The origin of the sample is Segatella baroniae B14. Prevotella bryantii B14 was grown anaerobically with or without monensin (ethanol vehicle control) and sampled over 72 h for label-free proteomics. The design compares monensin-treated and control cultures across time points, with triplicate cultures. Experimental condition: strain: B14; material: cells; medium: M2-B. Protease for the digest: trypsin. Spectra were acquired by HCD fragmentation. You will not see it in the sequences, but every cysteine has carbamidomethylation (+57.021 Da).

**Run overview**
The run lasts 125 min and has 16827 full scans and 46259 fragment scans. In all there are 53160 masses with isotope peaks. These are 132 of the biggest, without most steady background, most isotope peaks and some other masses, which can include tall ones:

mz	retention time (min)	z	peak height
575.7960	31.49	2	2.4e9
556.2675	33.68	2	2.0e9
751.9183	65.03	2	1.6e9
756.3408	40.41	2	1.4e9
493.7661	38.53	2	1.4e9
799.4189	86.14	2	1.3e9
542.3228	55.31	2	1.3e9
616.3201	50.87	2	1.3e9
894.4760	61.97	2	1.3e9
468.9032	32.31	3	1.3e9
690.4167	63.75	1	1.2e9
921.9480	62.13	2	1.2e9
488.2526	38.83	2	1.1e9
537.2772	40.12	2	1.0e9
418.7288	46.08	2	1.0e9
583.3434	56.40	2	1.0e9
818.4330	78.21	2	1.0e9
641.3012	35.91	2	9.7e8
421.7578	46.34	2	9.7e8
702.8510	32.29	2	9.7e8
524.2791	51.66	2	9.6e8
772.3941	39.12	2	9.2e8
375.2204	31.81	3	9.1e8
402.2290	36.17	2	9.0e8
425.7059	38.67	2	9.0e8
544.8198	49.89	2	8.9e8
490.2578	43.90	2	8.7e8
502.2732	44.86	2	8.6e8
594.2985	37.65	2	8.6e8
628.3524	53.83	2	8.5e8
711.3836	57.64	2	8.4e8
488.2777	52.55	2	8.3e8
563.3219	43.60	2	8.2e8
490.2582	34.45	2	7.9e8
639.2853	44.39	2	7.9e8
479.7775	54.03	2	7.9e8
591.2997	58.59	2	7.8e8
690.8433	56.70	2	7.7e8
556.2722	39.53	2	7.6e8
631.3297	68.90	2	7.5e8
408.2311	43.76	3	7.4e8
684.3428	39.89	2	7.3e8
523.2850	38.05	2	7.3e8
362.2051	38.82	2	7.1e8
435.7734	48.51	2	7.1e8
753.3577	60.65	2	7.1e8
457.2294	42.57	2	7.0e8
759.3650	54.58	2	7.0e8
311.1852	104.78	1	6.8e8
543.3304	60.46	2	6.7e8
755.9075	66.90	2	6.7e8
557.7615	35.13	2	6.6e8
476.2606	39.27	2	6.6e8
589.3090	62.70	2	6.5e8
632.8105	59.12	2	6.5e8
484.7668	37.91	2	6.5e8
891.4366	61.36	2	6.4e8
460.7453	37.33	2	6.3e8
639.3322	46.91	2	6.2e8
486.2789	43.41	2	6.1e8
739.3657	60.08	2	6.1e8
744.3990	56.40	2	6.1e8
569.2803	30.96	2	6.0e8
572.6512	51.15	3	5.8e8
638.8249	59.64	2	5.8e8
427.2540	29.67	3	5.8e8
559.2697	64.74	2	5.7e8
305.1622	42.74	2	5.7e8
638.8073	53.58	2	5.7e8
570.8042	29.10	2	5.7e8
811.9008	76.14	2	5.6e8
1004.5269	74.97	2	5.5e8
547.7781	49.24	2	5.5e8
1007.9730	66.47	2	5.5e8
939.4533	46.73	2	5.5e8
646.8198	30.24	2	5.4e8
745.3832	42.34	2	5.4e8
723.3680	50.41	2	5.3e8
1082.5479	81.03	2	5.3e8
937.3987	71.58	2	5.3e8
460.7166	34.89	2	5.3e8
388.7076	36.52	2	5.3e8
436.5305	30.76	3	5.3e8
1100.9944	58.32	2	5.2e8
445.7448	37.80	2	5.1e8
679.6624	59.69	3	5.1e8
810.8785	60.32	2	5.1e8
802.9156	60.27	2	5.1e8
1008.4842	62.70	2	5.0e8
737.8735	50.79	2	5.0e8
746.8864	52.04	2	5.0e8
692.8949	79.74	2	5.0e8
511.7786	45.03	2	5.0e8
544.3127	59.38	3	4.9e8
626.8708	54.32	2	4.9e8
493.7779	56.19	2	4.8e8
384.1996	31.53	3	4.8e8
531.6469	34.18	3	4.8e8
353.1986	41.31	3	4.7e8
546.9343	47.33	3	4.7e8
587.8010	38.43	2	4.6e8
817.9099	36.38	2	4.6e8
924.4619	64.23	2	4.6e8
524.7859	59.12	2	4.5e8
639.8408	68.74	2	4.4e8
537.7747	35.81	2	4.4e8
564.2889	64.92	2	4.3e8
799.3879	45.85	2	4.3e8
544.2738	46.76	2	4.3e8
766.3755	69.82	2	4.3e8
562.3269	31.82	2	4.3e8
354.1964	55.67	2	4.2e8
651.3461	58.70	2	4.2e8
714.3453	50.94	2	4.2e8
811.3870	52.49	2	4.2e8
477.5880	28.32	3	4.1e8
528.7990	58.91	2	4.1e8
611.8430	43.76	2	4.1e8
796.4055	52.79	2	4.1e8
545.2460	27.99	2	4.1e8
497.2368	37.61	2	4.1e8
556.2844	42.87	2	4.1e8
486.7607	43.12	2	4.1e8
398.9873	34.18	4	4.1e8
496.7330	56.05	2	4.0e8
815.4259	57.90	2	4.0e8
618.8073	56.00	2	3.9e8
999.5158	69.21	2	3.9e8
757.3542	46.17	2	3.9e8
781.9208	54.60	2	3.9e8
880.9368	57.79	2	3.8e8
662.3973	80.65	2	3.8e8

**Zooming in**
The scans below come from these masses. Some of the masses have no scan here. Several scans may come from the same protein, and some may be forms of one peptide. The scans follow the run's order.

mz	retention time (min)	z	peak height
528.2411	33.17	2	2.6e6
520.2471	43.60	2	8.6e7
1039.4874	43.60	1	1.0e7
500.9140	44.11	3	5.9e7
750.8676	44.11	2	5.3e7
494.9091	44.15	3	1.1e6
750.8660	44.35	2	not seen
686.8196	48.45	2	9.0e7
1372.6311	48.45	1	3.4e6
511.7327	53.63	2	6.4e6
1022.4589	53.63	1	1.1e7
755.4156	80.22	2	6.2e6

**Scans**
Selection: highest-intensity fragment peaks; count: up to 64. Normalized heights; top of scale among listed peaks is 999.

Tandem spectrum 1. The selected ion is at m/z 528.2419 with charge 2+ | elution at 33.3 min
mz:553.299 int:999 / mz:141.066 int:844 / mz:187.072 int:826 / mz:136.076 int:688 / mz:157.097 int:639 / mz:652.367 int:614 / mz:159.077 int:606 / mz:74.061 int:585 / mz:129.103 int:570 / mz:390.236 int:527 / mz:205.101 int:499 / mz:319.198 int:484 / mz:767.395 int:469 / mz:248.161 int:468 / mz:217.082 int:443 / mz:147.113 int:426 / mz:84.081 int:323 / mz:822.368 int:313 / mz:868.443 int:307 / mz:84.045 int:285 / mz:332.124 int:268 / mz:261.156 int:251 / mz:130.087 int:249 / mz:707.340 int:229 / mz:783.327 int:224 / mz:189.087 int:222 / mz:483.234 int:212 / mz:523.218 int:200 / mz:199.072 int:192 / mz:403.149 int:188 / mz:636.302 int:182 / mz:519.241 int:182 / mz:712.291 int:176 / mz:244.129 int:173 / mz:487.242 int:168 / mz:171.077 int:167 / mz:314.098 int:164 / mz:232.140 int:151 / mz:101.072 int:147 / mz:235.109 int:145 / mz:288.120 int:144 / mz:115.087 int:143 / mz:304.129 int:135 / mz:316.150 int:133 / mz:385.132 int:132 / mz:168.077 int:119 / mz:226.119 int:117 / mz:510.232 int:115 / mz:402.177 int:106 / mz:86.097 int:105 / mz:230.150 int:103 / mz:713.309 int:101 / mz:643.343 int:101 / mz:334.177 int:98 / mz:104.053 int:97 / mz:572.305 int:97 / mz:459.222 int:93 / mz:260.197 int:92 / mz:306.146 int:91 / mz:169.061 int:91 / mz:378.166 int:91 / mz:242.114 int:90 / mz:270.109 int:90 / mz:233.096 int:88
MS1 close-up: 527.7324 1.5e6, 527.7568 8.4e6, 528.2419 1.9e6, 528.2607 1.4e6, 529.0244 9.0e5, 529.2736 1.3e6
Explained peaks: y(1) (147.11); y(2) (261.16); y(4) (523.22); y(5) (636.30); y(6) (707.34); y(1)-H2O (129.10); y(1)-NH3 (130.09); y(2)-NH3 (244.13); y(4)-CH4SO (459.22); y(5)-CH4SO (572.31); y(6)-CH4SO (643.34); b(2)-H2O (168.08); b(2)-NH3 (169.06); b(3)-NH3 (332.12); b(4)-H2O (402.18); a(1) (101.07); p-H2O^2 (519.24); immonium Q-NH3 (84.05); immonium K-NH3 (84.08); immonium L/I (86.10); immonium M (104.05); immonium Y (136.08)
Shortlist:
* QGYALM[Oxidation]DNK [high]
Source protein: Putative SusD/RagB family protein (PBR_2392, D8DUB6, Segatella baroniae)
Probably co-isolated: ADTDVYAATK [z=2] - b(2) (187.07); y(2) (248.16); b(3) (288.12); y(3) (319.20); y(4) (390.24); b(4) (403.15); y(5) (553.30); y(6) (652.37); y(7) (767.40); y(8) (868.44)

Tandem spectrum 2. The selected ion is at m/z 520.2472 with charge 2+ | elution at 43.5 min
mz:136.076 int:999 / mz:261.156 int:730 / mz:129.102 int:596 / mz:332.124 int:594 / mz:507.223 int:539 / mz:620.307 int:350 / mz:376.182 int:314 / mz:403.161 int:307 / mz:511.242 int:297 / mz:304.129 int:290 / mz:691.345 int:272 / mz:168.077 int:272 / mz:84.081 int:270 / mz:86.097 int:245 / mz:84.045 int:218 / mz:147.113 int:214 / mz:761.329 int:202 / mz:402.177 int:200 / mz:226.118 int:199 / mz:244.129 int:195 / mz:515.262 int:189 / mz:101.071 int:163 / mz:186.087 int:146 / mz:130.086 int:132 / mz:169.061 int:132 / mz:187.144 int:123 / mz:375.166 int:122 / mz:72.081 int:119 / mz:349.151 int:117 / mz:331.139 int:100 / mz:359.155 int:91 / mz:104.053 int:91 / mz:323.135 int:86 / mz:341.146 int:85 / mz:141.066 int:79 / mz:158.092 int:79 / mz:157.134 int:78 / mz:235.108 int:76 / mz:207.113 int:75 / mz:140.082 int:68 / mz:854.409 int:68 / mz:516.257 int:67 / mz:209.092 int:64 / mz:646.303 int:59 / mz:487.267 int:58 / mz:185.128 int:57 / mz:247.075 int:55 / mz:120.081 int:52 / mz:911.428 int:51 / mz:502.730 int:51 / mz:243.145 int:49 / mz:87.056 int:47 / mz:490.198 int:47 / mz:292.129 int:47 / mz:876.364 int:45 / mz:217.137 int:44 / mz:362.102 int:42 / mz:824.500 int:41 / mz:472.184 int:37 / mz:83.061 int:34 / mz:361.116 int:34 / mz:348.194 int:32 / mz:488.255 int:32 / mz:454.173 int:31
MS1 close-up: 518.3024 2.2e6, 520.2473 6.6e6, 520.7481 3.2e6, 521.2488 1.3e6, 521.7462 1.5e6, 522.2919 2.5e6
Compared with scan 1, this peptide measures about 15.99 Da lighter. The peaks in common include that scan's y(1) and y(2). Shifted by that mass: scan 1's y(4) to 507.22, y(5) to 620.31, y(6) to 691.35.
Explained peaks: y(1) (147.11); y(2) (261.16); y(3) (376.18); y(4) (507.22); y(5) (620.31); y(6) (691.35); y(7) (854.41); y(8) (911.43); b(2) (186.09); b(3) (349.15); y(1)-H2O (129.10); y(1)-NH3 (130.09); y(2)-H2O (243.15); y(2)-NH3 (244.13); y(3)-NH3 (359.16); y(4)-NH3 (490.20); b(2)-H2O (168.08); b(2)-NH3 (169.06); b(3)-H2O (331.14); b(3)-NH3 (332.12); b(4)-H2O (402.18); b(4)-NH3 (403.16); b(5)-H2O (515.26); b(6)-H2O (646.30); b(7)-H2O (761.33); a(1) (101.07); a(2) (158.09); p-H2O^2 (511.24); AL-CO internal (157.13); AL internal (185.13); YA-CO internal (207.11); YA internal (235.11); MD internal (247.08); GYA internal (292.13); YAL internal (348.19); MDN internal (361.12); immonium Q-NH3 (84.05); immonium K-NH3 (84.08); immonium L/I (86.10); immonium N (87.06); immonium M (104.05); immonium Y (136.08)
Shortlist:
* QGYALMDNK [high]
Source protein: Putative SusD/RagB family protein (PBR_2392, D8DUB6, Segatella baroniae)

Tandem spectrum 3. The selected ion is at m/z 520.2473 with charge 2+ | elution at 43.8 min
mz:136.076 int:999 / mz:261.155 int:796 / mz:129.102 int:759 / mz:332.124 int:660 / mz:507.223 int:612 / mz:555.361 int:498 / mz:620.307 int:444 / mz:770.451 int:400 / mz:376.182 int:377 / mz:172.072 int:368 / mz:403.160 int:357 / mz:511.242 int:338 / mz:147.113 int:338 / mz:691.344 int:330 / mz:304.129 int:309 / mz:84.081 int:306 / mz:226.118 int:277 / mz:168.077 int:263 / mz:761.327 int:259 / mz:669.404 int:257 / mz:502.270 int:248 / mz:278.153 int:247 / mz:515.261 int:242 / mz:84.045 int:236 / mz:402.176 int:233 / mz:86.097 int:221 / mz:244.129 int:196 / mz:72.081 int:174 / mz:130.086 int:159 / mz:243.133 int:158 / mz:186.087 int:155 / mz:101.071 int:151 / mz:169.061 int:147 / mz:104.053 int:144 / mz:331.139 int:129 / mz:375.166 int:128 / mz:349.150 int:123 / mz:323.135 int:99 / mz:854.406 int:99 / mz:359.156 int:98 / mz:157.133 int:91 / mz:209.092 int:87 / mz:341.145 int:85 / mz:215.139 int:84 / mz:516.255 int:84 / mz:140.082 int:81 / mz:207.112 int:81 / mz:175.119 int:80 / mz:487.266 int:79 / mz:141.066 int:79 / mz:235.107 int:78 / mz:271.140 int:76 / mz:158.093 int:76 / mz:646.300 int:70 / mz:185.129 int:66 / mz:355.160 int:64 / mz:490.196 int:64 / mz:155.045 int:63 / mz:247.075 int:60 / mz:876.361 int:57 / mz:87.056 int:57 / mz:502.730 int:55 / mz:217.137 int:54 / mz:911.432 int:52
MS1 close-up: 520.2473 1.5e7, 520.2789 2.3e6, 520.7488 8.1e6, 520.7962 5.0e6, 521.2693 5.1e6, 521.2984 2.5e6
Same precursor as scan 2 and at about the same time. Shared peaks include scan 2's y(1), y(2), y(3), y(4), y(5), y(6), y(7) and y(8).
Explained peaks: y(1) (147.11); y(2) (261.16); y(3) (376.18); y(4) (507.22); y(5) (620.31); y(6) (691.34); y(7) (854.41); y(8) (911.43); b(2) (186.09); b(3) (349.15); y(1)-H2O (129.10); y(1)-NH3 (130.09); y(2)-NH3 (244.13); y(3)-NH3 (359.16); y(4)-NH3 (490.20); b(2)-H2O (168.08); b(2)-NH3 (169.06); b(3)-H2O (331.14); b(3)-NH3 (332.12); b(4)-H2O (402.18); b(4)-NH3 (403.16); b(5)-H2O (515.26); b(6)-H2O (646.30); b(7)-H2O (761.33); b(8)-NH3 (876.36); a(1) (101.07); a(2) (158.09); p-H2O^2 (511.24); AL-CO internal (157.13); AL internal (185.13); YA-CO internal (207.11); YA internal (235.11); MD internal (247.08); immonium Q-NH3 (84.05); immonium K-NH3 (84.08); immonium L/I (86.10); immonium N (87.06); immonium M (104.05); immonium Y (136.08)
Shortlist:
* QGYALMDNK [high]
Source protein: Putative SusD/RagB family protein (PBR_2392, D8DUB6, Segatella baroniae)
Probably co-isolated: GNVTNPVAIR [z=2] - b(2) (172.07); y(1) (175.12); b(3) (271.14); y(5) (555.36); y(6) (669.40); y(7) (770.45)

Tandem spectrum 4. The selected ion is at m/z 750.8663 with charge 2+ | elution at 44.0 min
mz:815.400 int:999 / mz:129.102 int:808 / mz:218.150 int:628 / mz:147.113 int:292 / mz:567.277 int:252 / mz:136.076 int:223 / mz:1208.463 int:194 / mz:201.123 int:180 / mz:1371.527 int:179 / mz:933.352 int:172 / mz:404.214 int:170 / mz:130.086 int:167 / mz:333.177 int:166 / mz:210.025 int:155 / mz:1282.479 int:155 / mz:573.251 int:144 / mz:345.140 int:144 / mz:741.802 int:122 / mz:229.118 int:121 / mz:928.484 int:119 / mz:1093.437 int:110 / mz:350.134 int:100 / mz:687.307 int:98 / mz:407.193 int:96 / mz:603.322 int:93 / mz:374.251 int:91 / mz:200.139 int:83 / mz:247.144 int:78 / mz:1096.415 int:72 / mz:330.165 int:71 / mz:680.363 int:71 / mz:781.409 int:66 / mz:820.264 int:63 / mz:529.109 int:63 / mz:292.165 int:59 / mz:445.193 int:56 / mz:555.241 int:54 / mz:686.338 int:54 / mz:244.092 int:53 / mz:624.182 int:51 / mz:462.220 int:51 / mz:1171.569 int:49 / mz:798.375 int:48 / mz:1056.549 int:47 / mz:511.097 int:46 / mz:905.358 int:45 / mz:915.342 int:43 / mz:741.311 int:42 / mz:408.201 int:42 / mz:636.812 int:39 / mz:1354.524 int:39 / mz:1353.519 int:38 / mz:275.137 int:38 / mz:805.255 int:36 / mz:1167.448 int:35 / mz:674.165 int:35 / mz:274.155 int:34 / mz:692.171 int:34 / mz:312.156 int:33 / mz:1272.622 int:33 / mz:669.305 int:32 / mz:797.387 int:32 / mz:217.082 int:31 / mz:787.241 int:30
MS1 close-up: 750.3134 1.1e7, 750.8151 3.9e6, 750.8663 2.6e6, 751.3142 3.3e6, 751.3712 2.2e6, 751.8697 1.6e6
Explained peaks: y(1) (147.11); y(3) (374.25); y(5) (603.32); y(7) (815.40); y(7)^2 (408.20); y(8) (928.48); y(9) (1056.55); y(10) (1171.57); y(11) (1272.62); y(11)^2 (636.81); b(2) (229.12); b(3) (330.17); b(4) (445.19); b(5) (573.25); b(6) (686.34); y(1)-H2O (129.10); y(1)-NH3 (130.09); y(7)-H2O (797.39); y(7)-NH3 (798.38); b(3)-H2O (312.16); b(5)-H2O (555.24); b(6)-NH3 (669.31); a(2) (201.12); TDQ internal (345.14)
Shortlist:
* DLTDQIPDNDARK [high]
Source protein: Putative SusD/RagB family protein (PBR_2392, D8DUB6, Segatella baroniae)

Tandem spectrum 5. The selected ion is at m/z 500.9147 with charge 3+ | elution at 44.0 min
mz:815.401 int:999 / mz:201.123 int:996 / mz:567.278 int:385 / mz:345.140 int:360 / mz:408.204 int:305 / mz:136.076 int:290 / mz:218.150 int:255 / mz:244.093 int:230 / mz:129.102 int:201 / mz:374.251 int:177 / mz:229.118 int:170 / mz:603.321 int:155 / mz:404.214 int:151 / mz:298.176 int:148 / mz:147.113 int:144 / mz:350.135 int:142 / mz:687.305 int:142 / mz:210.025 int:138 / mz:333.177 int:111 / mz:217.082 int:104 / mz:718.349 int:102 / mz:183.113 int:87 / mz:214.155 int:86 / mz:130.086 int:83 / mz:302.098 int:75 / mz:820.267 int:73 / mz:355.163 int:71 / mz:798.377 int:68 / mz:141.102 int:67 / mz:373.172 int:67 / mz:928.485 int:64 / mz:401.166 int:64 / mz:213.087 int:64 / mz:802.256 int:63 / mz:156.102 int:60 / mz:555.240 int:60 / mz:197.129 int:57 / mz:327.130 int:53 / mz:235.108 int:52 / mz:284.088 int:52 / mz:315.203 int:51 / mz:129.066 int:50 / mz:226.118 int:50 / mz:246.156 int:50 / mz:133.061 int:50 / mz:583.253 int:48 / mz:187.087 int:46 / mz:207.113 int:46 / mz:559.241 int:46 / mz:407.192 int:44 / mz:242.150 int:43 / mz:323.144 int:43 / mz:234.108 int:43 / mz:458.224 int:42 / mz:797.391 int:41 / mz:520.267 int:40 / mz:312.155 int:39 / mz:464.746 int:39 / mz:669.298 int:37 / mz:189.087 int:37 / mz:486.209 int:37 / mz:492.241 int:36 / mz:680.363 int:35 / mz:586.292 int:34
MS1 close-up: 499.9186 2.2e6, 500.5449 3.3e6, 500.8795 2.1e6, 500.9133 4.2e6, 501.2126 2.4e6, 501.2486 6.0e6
The same neutral mass as scan 4, at another charge and at about the same time. Recurring here: that scan's b(2), y(1), y(3), y(5), y(7), y(7)^2 and y(8).
Explained peaks: y(1) (147.11); y(3) (374.25); y(5) (603.32); y(6) (718.35); y(7) (815.40); y(7)^2 (408.20); y(8) (928.49); y(8)^2 (464.75); y(10)^2 (586.29); b(2) (229.12); y(1)-H2O (129.10); y(1)-NH3 (130.09); y(7)-H2O (797.39); y(7)-NH3 (798.38); y(9)-NH3^2 (520.27); b(3)-H2O (312.16); b(5)-H2O (555.24); a(2) (201.12); TD-CO internal (189.09); PD internal (213.09); QI-CO internal (214.16); TD internal (217.08); QI internal (242.15); DQ internal (244.09); PDN internal (327.13); TDQ internal (345.14); LTDQ internal (458.22); PDNDAR internal (669.30)
Shortlist:
* DLTDQIPDNDARK [high]
Source protein: Putative SusD/RagB family protein (PBR_2392, D8DUB6, Segatella baroniae)

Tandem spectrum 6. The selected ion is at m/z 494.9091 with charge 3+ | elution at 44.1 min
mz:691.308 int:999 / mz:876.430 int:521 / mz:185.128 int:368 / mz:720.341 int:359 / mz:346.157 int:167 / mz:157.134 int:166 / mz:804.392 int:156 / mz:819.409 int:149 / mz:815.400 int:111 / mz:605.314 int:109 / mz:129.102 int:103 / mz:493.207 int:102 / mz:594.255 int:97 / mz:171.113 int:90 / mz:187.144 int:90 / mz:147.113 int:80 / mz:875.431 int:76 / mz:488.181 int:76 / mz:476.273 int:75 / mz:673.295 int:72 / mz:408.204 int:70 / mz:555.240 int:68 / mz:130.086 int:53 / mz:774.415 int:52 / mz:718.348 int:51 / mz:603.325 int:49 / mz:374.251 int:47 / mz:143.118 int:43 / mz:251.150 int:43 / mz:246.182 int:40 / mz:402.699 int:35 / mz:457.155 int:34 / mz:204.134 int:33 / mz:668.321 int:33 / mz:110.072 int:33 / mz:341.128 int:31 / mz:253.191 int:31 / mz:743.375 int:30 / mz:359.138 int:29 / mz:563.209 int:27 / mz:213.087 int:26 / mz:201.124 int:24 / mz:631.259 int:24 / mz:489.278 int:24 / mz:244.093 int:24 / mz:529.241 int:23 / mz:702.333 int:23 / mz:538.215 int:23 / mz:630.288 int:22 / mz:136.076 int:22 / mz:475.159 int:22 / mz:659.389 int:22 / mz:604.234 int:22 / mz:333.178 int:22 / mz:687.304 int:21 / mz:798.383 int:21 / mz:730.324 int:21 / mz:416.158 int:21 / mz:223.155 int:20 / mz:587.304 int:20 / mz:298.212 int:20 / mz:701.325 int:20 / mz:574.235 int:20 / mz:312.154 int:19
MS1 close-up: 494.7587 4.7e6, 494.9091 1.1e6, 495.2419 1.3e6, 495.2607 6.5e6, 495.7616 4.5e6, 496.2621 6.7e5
Explained peaks: y(1) (147.11); y(3) (374.25); y(4) (489.28); y(5) (603.33); y(6) (718.35); y(7) (815.40); y(7)^2 (408.20); b(3) (312.15); b(5) (555.24); b(6) (668.32); y(1)-H2O (129.10); y(1)-NH3 (130.09); y(6)-NH3 (701.33); b(5)-NH3 (538.22); a(2) (201.12)
Shortlist:
* DLT[Dehydrated]DQIPDNDARK [very low]
* DLTD[Dehydrated]QIPDNDARK [very low]
* D[Dehydrated]LTDQIPDNDARK [very low]
The site of the modification is ambiguous.
Source protein: Putative SusD/RagB family protein (PBR_2392, D8DUB6, Segatella baroniae), if the peptide is right

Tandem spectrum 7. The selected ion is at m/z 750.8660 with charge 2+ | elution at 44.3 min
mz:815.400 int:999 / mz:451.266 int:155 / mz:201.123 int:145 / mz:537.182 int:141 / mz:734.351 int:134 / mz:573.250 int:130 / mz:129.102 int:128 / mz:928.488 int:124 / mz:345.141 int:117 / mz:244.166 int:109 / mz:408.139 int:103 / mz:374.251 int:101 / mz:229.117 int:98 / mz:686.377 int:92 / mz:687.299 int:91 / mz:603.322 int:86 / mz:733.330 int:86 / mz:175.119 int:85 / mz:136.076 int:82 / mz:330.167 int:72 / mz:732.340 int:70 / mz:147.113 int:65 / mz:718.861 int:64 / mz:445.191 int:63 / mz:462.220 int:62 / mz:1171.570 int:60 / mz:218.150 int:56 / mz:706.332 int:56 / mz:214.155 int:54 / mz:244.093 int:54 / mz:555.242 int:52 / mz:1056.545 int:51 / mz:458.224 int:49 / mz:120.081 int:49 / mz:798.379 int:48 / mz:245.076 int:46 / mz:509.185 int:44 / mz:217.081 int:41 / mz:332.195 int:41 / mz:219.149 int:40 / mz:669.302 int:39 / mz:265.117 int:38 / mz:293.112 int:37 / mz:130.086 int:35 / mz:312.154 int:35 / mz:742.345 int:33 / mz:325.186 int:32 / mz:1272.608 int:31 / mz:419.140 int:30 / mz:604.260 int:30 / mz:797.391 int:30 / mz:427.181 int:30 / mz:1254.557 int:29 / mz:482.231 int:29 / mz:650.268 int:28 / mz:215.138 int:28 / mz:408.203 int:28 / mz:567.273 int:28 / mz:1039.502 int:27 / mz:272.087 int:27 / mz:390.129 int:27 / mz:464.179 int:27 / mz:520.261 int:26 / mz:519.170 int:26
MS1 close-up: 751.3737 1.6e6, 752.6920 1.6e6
The same precursor as scan 4 and at about the same time. Shared peaks include that scan's y(3), y(5), y(7), y(7)^2, y(8), y(9), y(10) and y(11).
Explained peaks: y(1) (147.11); y(3) (374.25); y(5) (603.32); y(7) (815.40); y(7)^2 (408.20); y(8) (928.49); y(9) (1056.55); y(10) (1171.57); y(11) (1272.61); b(2) (229.12); b(3) (330.17); b(4) (445.19); b(5) (573.25); y(1)-H2O (129.10); y(1)-NH3 (130.09); y(7)-H2O (797.39); y(7)-NH3 (798.38); y(9)-NH3^2 (520.26); b(3)-H2O (312.15); b(4)-H2O (427.18); b(5)-H2O (555.24); b(6)-NH3 (669.30); a(2) (201.12); p-NH3^2 (742.35); LT internal (215.14); TD internal (217.08); DQ internal (244.09); TDQ internal (345.14); LTDQ internal (458.22)
Shortlist:
* DLTDQIPDNDARK [high]
Source protein: Putative SusD/RagB family protein (PBR_2392, D8DUB6, Segatella baroniae)

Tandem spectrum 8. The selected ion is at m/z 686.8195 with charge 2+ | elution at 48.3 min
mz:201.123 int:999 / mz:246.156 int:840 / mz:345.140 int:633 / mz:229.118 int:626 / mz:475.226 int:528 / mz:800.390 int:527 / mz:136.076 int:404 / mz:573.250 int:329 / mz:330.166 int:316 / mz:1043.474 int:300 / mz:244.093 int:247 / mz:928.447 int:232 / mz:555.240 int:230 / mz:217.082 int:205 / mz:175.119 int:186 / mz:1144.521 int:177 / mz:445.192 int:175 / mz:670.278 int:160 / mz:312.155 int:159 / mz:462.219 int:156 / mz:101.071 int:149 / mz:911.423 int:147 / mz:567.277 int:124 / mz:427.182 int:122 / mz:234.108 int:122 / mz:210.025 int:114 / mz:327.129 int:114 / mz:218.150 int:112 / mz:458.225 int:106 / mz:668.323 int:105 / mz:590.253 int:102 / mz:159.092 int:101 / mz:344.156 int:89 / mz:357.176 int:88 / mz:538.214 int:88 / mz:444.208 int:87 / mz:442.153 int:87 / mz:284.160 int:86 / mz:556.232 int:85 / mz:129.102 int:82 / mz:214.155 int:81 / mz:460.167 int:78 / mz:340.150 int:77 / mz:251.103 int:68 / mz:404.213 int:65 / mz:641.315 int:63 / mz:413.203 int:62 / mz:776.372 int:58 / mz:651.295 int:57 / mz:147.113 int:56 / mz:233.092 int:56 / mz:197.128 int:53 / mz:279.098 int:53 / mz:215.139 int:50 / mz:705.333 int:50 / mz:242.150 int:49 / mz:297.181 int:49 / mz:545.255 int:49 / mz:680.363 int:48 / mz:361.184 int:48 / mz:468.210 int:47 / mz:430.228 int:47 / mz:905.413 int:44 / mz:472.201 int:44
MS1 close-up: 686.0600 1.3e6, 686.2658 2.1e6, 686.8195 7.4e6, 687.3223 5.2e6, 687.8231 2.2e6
Compared with scan 7, this peptide measures about 128.09 Da lighter. The peaks in common include scan 7's b(2), b(3), b(4) and b(5). Moved by the same mass, divided by the ion's charge: scan 7's y(3) to 246.16 (y(2) here), y(5) to 475.23 (y(4) here), y(7)^2 to 344.16 (y(6)^2 here), y(8) to 800.39 (y(7) here), y(9) to 928.45 (y(8) here).
Explained peaks: y(1) (175.12); y(2) (246.16); y(3) (361.18); y(4) (475.23); y(5) (590.25); y(6)^2 (344.16); y(7) (800.39); y(8) (928.45); y(9) (1043.47); y(10) (1144.52); b(2) (229.12); b(3) (330.17); b(4) (445.19); b(5) (573.25); y(6)-NH3 (670.28); y(8)-NH3 (911.42); b(3)-H2O (312.16); b(4)-H2O (427.18); b(5)-H2O (555.24); b(6)-H2O (668.32); a(2) (201.12); a(5) (545.26); LT-H2O internal (197.13); QI-CO internal (214.16); LT internal (215.14); TD internal (217.08); QI internal (242.15); DQ internal (244.09); PDN internal (327.13); TDQ internal (345.14); DQI internal (357.18); PDND internal (442.15); LTDQ internal (458.23); immonium Q (101.07)
Shortlist:
* DLTDQIPDNDAR [high]
Source protein: Putative SusD/RagB family protein (PBR_2392, D8DUB6, Segatella baroniae)

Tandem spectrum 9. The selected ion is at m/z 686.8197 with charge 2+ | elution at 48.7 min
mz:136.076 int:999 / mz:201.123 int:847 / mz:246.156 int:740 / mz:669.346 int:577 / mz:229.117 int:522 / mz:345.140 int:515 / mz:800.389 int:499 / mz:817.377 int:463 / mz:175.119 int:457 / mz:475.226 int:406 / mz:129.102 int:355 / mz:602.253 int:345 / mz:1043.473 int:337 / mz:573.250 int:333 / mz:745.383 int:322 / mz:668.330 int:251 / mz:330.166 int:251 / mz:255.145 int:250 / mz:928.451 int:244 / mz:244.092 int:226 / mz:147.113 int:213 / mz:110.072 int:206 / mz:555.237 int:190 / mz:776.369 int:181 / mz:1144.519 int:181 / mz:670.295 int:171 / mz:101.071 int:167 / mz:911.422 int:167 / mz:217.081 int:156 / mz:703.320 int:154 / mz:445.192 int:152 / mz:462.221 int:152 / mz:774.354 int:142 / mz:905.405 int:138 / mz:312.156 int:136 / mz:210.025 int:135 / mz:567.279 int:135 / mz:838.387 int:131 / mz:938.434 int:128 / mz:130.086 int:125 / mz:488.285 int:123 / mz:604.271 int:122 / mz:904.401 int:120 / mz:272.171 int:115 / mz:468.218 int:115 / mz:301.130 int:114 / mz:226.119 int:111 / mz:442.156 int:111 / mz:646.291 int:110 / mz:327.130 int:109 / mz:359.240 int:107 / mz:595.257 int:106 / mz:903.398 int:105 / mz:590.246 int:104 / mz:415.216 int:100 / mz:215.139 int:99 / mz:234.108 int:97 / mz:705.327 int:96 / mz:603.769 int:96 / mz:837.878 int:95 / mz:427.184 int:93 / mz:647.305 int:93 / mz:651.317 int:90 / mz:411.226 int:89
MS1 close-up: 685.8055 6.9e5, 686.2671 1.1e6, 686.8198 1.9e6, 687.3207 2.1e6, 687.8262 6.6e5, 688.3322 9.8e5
Same precursor as scan 8 and at about the same time. The peaks in common include that scan's y(1), y(2), y(4), y(5), y(7), y(8), y(9) and y(10).
Explained peaks: y(1) (175.12); y(2) (246.16); y(4) (475.23); y(5) (590.25); y(7) (800.39); y(8) (928.45); y(9) (1043.47); y(10) (1144.52); b(2) (229.12); b(3) (330.17); b(4) (445.19); b(5) (573.25); y(8)-NH3 (911.42); b(3)-H2O (312.16); b(4)-H2O (427.18); b(5)-H2O (555.24); b(6)-H2O (668.33); a(2) (201.12); LT internal (215.14); TD internal (217.08); DQ internal (244.09); PDN internal (327.13); TDQ internal (345.14); PDND internal (442.16); immonium Q (101.07)
Shortlist:
* DLTDQIPDNDAR [high]
Source protein: Putative SusD/RagB family protein (PBR_2392, D8DUB6, Segatella baroniae)

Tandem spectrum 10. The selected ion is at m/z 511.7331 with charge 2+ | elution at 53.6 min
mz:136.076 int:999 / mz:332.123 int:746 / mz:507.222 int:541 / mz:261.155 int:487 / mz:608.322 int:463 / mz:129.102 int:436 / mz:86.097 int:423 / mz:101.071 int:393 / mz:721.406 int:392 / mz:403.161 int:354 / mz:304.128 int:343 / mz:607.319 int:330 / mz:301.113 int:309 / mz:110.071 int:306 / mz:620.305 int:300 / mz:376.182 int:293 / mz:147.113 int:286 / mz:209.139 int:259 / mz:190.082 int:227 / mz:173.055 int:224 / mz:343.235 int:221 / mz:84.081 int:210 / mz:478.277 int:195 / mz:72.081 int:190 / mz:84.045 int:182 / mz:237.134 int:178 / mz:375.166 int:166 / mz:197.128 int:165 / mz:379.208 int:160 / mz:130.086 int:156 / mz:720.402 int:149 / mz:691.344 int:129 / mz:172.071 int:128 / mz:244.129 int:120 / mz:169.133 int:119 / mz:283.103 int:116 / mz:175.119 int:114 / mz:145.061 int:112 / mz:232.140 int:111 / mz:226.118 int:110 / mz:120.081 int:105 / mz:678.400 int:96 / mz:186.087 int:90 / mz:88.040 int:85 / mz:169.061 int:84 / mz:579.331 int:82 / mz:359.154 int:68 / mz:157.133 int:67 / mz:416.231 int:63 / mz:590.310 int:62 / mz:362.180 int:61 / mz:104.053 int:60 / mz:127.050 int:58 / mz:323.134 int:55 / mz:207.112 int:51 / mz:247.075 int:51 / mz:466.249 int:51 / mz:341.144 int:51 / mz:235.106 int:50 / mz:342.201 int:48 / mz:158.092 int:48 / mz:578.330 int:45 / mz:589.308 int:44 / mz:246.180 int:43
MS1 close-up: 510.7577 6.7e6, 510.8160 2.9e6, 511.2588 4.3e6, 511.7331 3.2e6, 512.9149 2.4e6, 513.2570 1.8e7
Against scan 2, the neutral mass is about 17.03 Da lighter. Recurring here: scan 2's y(1), y(2), y(3), y(4), y(5) and y(6). Moved by the same mass: that scan's b(2) to 169.06, b(3) to 332.12.
Explained peaks: y(1) (147.11); y(2) (261.16); y(3) (376.18); y(4) (507.22); y(5) (620.31); y(6) (691.34); b(2) (169.06); b(3) (332.12); b(4) (403.16); y(1)-H2O (129.10); y(1)-NH3 (130.09); y(2)-NH3 (244.13); y(3)-NH3 (359.15); a(1) (84.05); a(3) (304.13); a(4) (375.17); YA-CO internal (207.11); YA internal (235.11); MD internal (247.08); immonium K-NH3 (84.08); immonium L/I (86.10); immonium D (88.04); immonium Q (101.07); immonium M (104.05); immonium Y (136.08)
Shortlist:
* [Gln->pyro-Glu]-QGYALMDNK [high]
Source protein: Putative SusD/RagB family protein (PBR_2392, D8DUB6, Segatella baroniae)
Probably co-isolated: DGQIEVFGR [z=2] - b(2) (173.06); y(1) (175.12); y(2) (232.14); b(3) (301.11); y(3) (379.21); y(4) (478.28); y(5) (607.32); y(6) (720.40)

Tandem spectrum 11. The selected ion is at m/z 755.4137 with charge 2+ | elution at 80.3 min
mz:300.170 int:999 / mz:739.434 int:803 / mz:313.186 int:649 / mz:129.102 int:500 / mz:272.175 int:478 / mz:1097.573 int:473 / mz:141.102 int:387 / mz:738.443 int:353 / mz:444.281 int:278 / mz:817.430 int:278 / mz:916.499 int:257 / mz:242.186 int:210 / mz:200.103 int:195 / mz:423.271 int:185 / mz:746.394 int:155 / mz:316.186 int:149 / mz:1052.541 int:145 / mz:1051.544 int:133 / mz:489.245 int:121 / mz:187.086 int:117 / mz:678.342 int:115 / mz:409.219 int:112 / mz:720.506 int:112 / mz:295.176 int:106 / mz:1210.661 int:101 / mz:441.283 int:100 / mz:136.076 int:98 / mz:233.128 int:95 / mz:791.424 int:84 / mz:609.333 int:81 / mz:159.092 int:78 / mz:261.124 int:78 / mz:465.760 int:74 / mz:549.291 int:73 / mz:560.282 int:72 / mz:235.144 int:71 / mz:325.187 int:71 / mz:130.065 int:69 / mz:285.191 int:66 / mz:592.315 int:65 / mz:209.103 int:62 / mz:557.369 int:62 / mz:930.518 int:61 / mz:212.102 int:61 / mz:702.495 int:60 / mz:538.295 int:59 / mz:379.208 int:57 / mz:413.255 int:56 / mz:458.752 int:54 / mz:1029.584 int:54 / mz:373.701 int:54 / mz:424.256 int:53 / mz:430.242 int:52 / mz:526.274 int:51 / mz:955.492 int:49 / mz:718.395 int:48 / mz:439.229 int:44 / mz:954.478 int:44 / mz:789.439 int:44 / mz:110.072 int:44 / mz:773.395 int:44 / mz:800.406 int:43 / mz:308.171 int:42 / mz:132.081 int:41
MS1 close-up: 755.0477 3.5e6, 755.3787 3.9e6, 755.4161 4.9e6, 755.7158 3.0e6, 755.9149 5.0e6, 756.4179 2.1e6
Explained peaks: y(4) (489.25); y(5) (560.28); y(7) (773.40); y(10) (1097.57); y(10)^2 (549.29); y(11) (1210.66); b(2) (300.17); b(3) (413.26); a(2) (272.18); VAH internal (308.17); LPN internal (325.19); VAHA internal (379.21); PNLN internal (439.23); PNLNV internal (538.30); PNLNVA internal (609.33); immonium H (110.07); immonium Y (136.08); immonium W (159.09)
Shortlist:
* IWLPNLNVAHAVY [medium]
Source protein: Putative SusD/RagB family protein (PBR_2392, D8DUB6, Segatella baroniae), if the peptide is right

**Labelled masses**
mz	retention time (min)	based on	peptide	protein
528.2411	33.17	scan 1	QGYALM[Oxidation]DNK	Putative SusD/RagB family protein (D8DUB6)
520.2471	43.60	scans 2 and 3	QGYALMDNK	Putative SusD/RagB family protein (D8DUB6)
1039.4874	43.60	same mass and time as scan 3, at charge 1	QGYALMDNK	Putative SusD/RagB family protein (D8DUB6)
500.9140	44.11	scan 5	DLTDQIPDNDARK	Putative SusD/RagB family protein (D8DUB6)
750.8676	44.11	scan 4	DLTDQIPDNDARK	Putative SusD/RagB family protein (D8DUB6)
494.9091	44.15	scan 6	DLT[Dehydrated]DQIPDNDARK (only a guess)	Putative SusD/RagB family protein (D8DUB6), if the peptide is right
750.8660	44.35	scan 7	DLTDQIPDNDARK	Putative SusD/RagB family protein (D8DUB6)
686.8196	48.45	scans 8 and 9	DLTDQIPDNDAR	Putative SusD/RagB family protein (D8DUB6)
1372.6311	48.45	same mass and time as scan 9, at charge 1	DLTDQIPDNDAR	Putative SusD/RagB family protein (D8DUB6)
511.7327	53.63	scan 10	[Gln->pyro-Glu]-QGYALMDNK	Putative SusD/RagB family protein (D8DUB6)
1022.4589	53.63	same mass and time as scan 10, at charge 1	[Gln->pyro-Glu]-QGYALMDNK	Putative SusD/RagB family protein (D8DUB6)
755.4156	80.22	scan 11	IWLPNLNVAHAVY (uncertain)	Putative SusD/RagB family protein (D8DUB6), if the peptide is right

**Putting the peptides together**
- Scans 1, 2, 3, 4, 5, 7, 8, 9 and 10: 3 peptides of Putative SusD/RagB family protein (PBR_2392, D8DUB6, Segatella baroniae). These scans cover residues 243-251 and 305-317 of its 538 residues. Scans 6 and 11 may belong here too.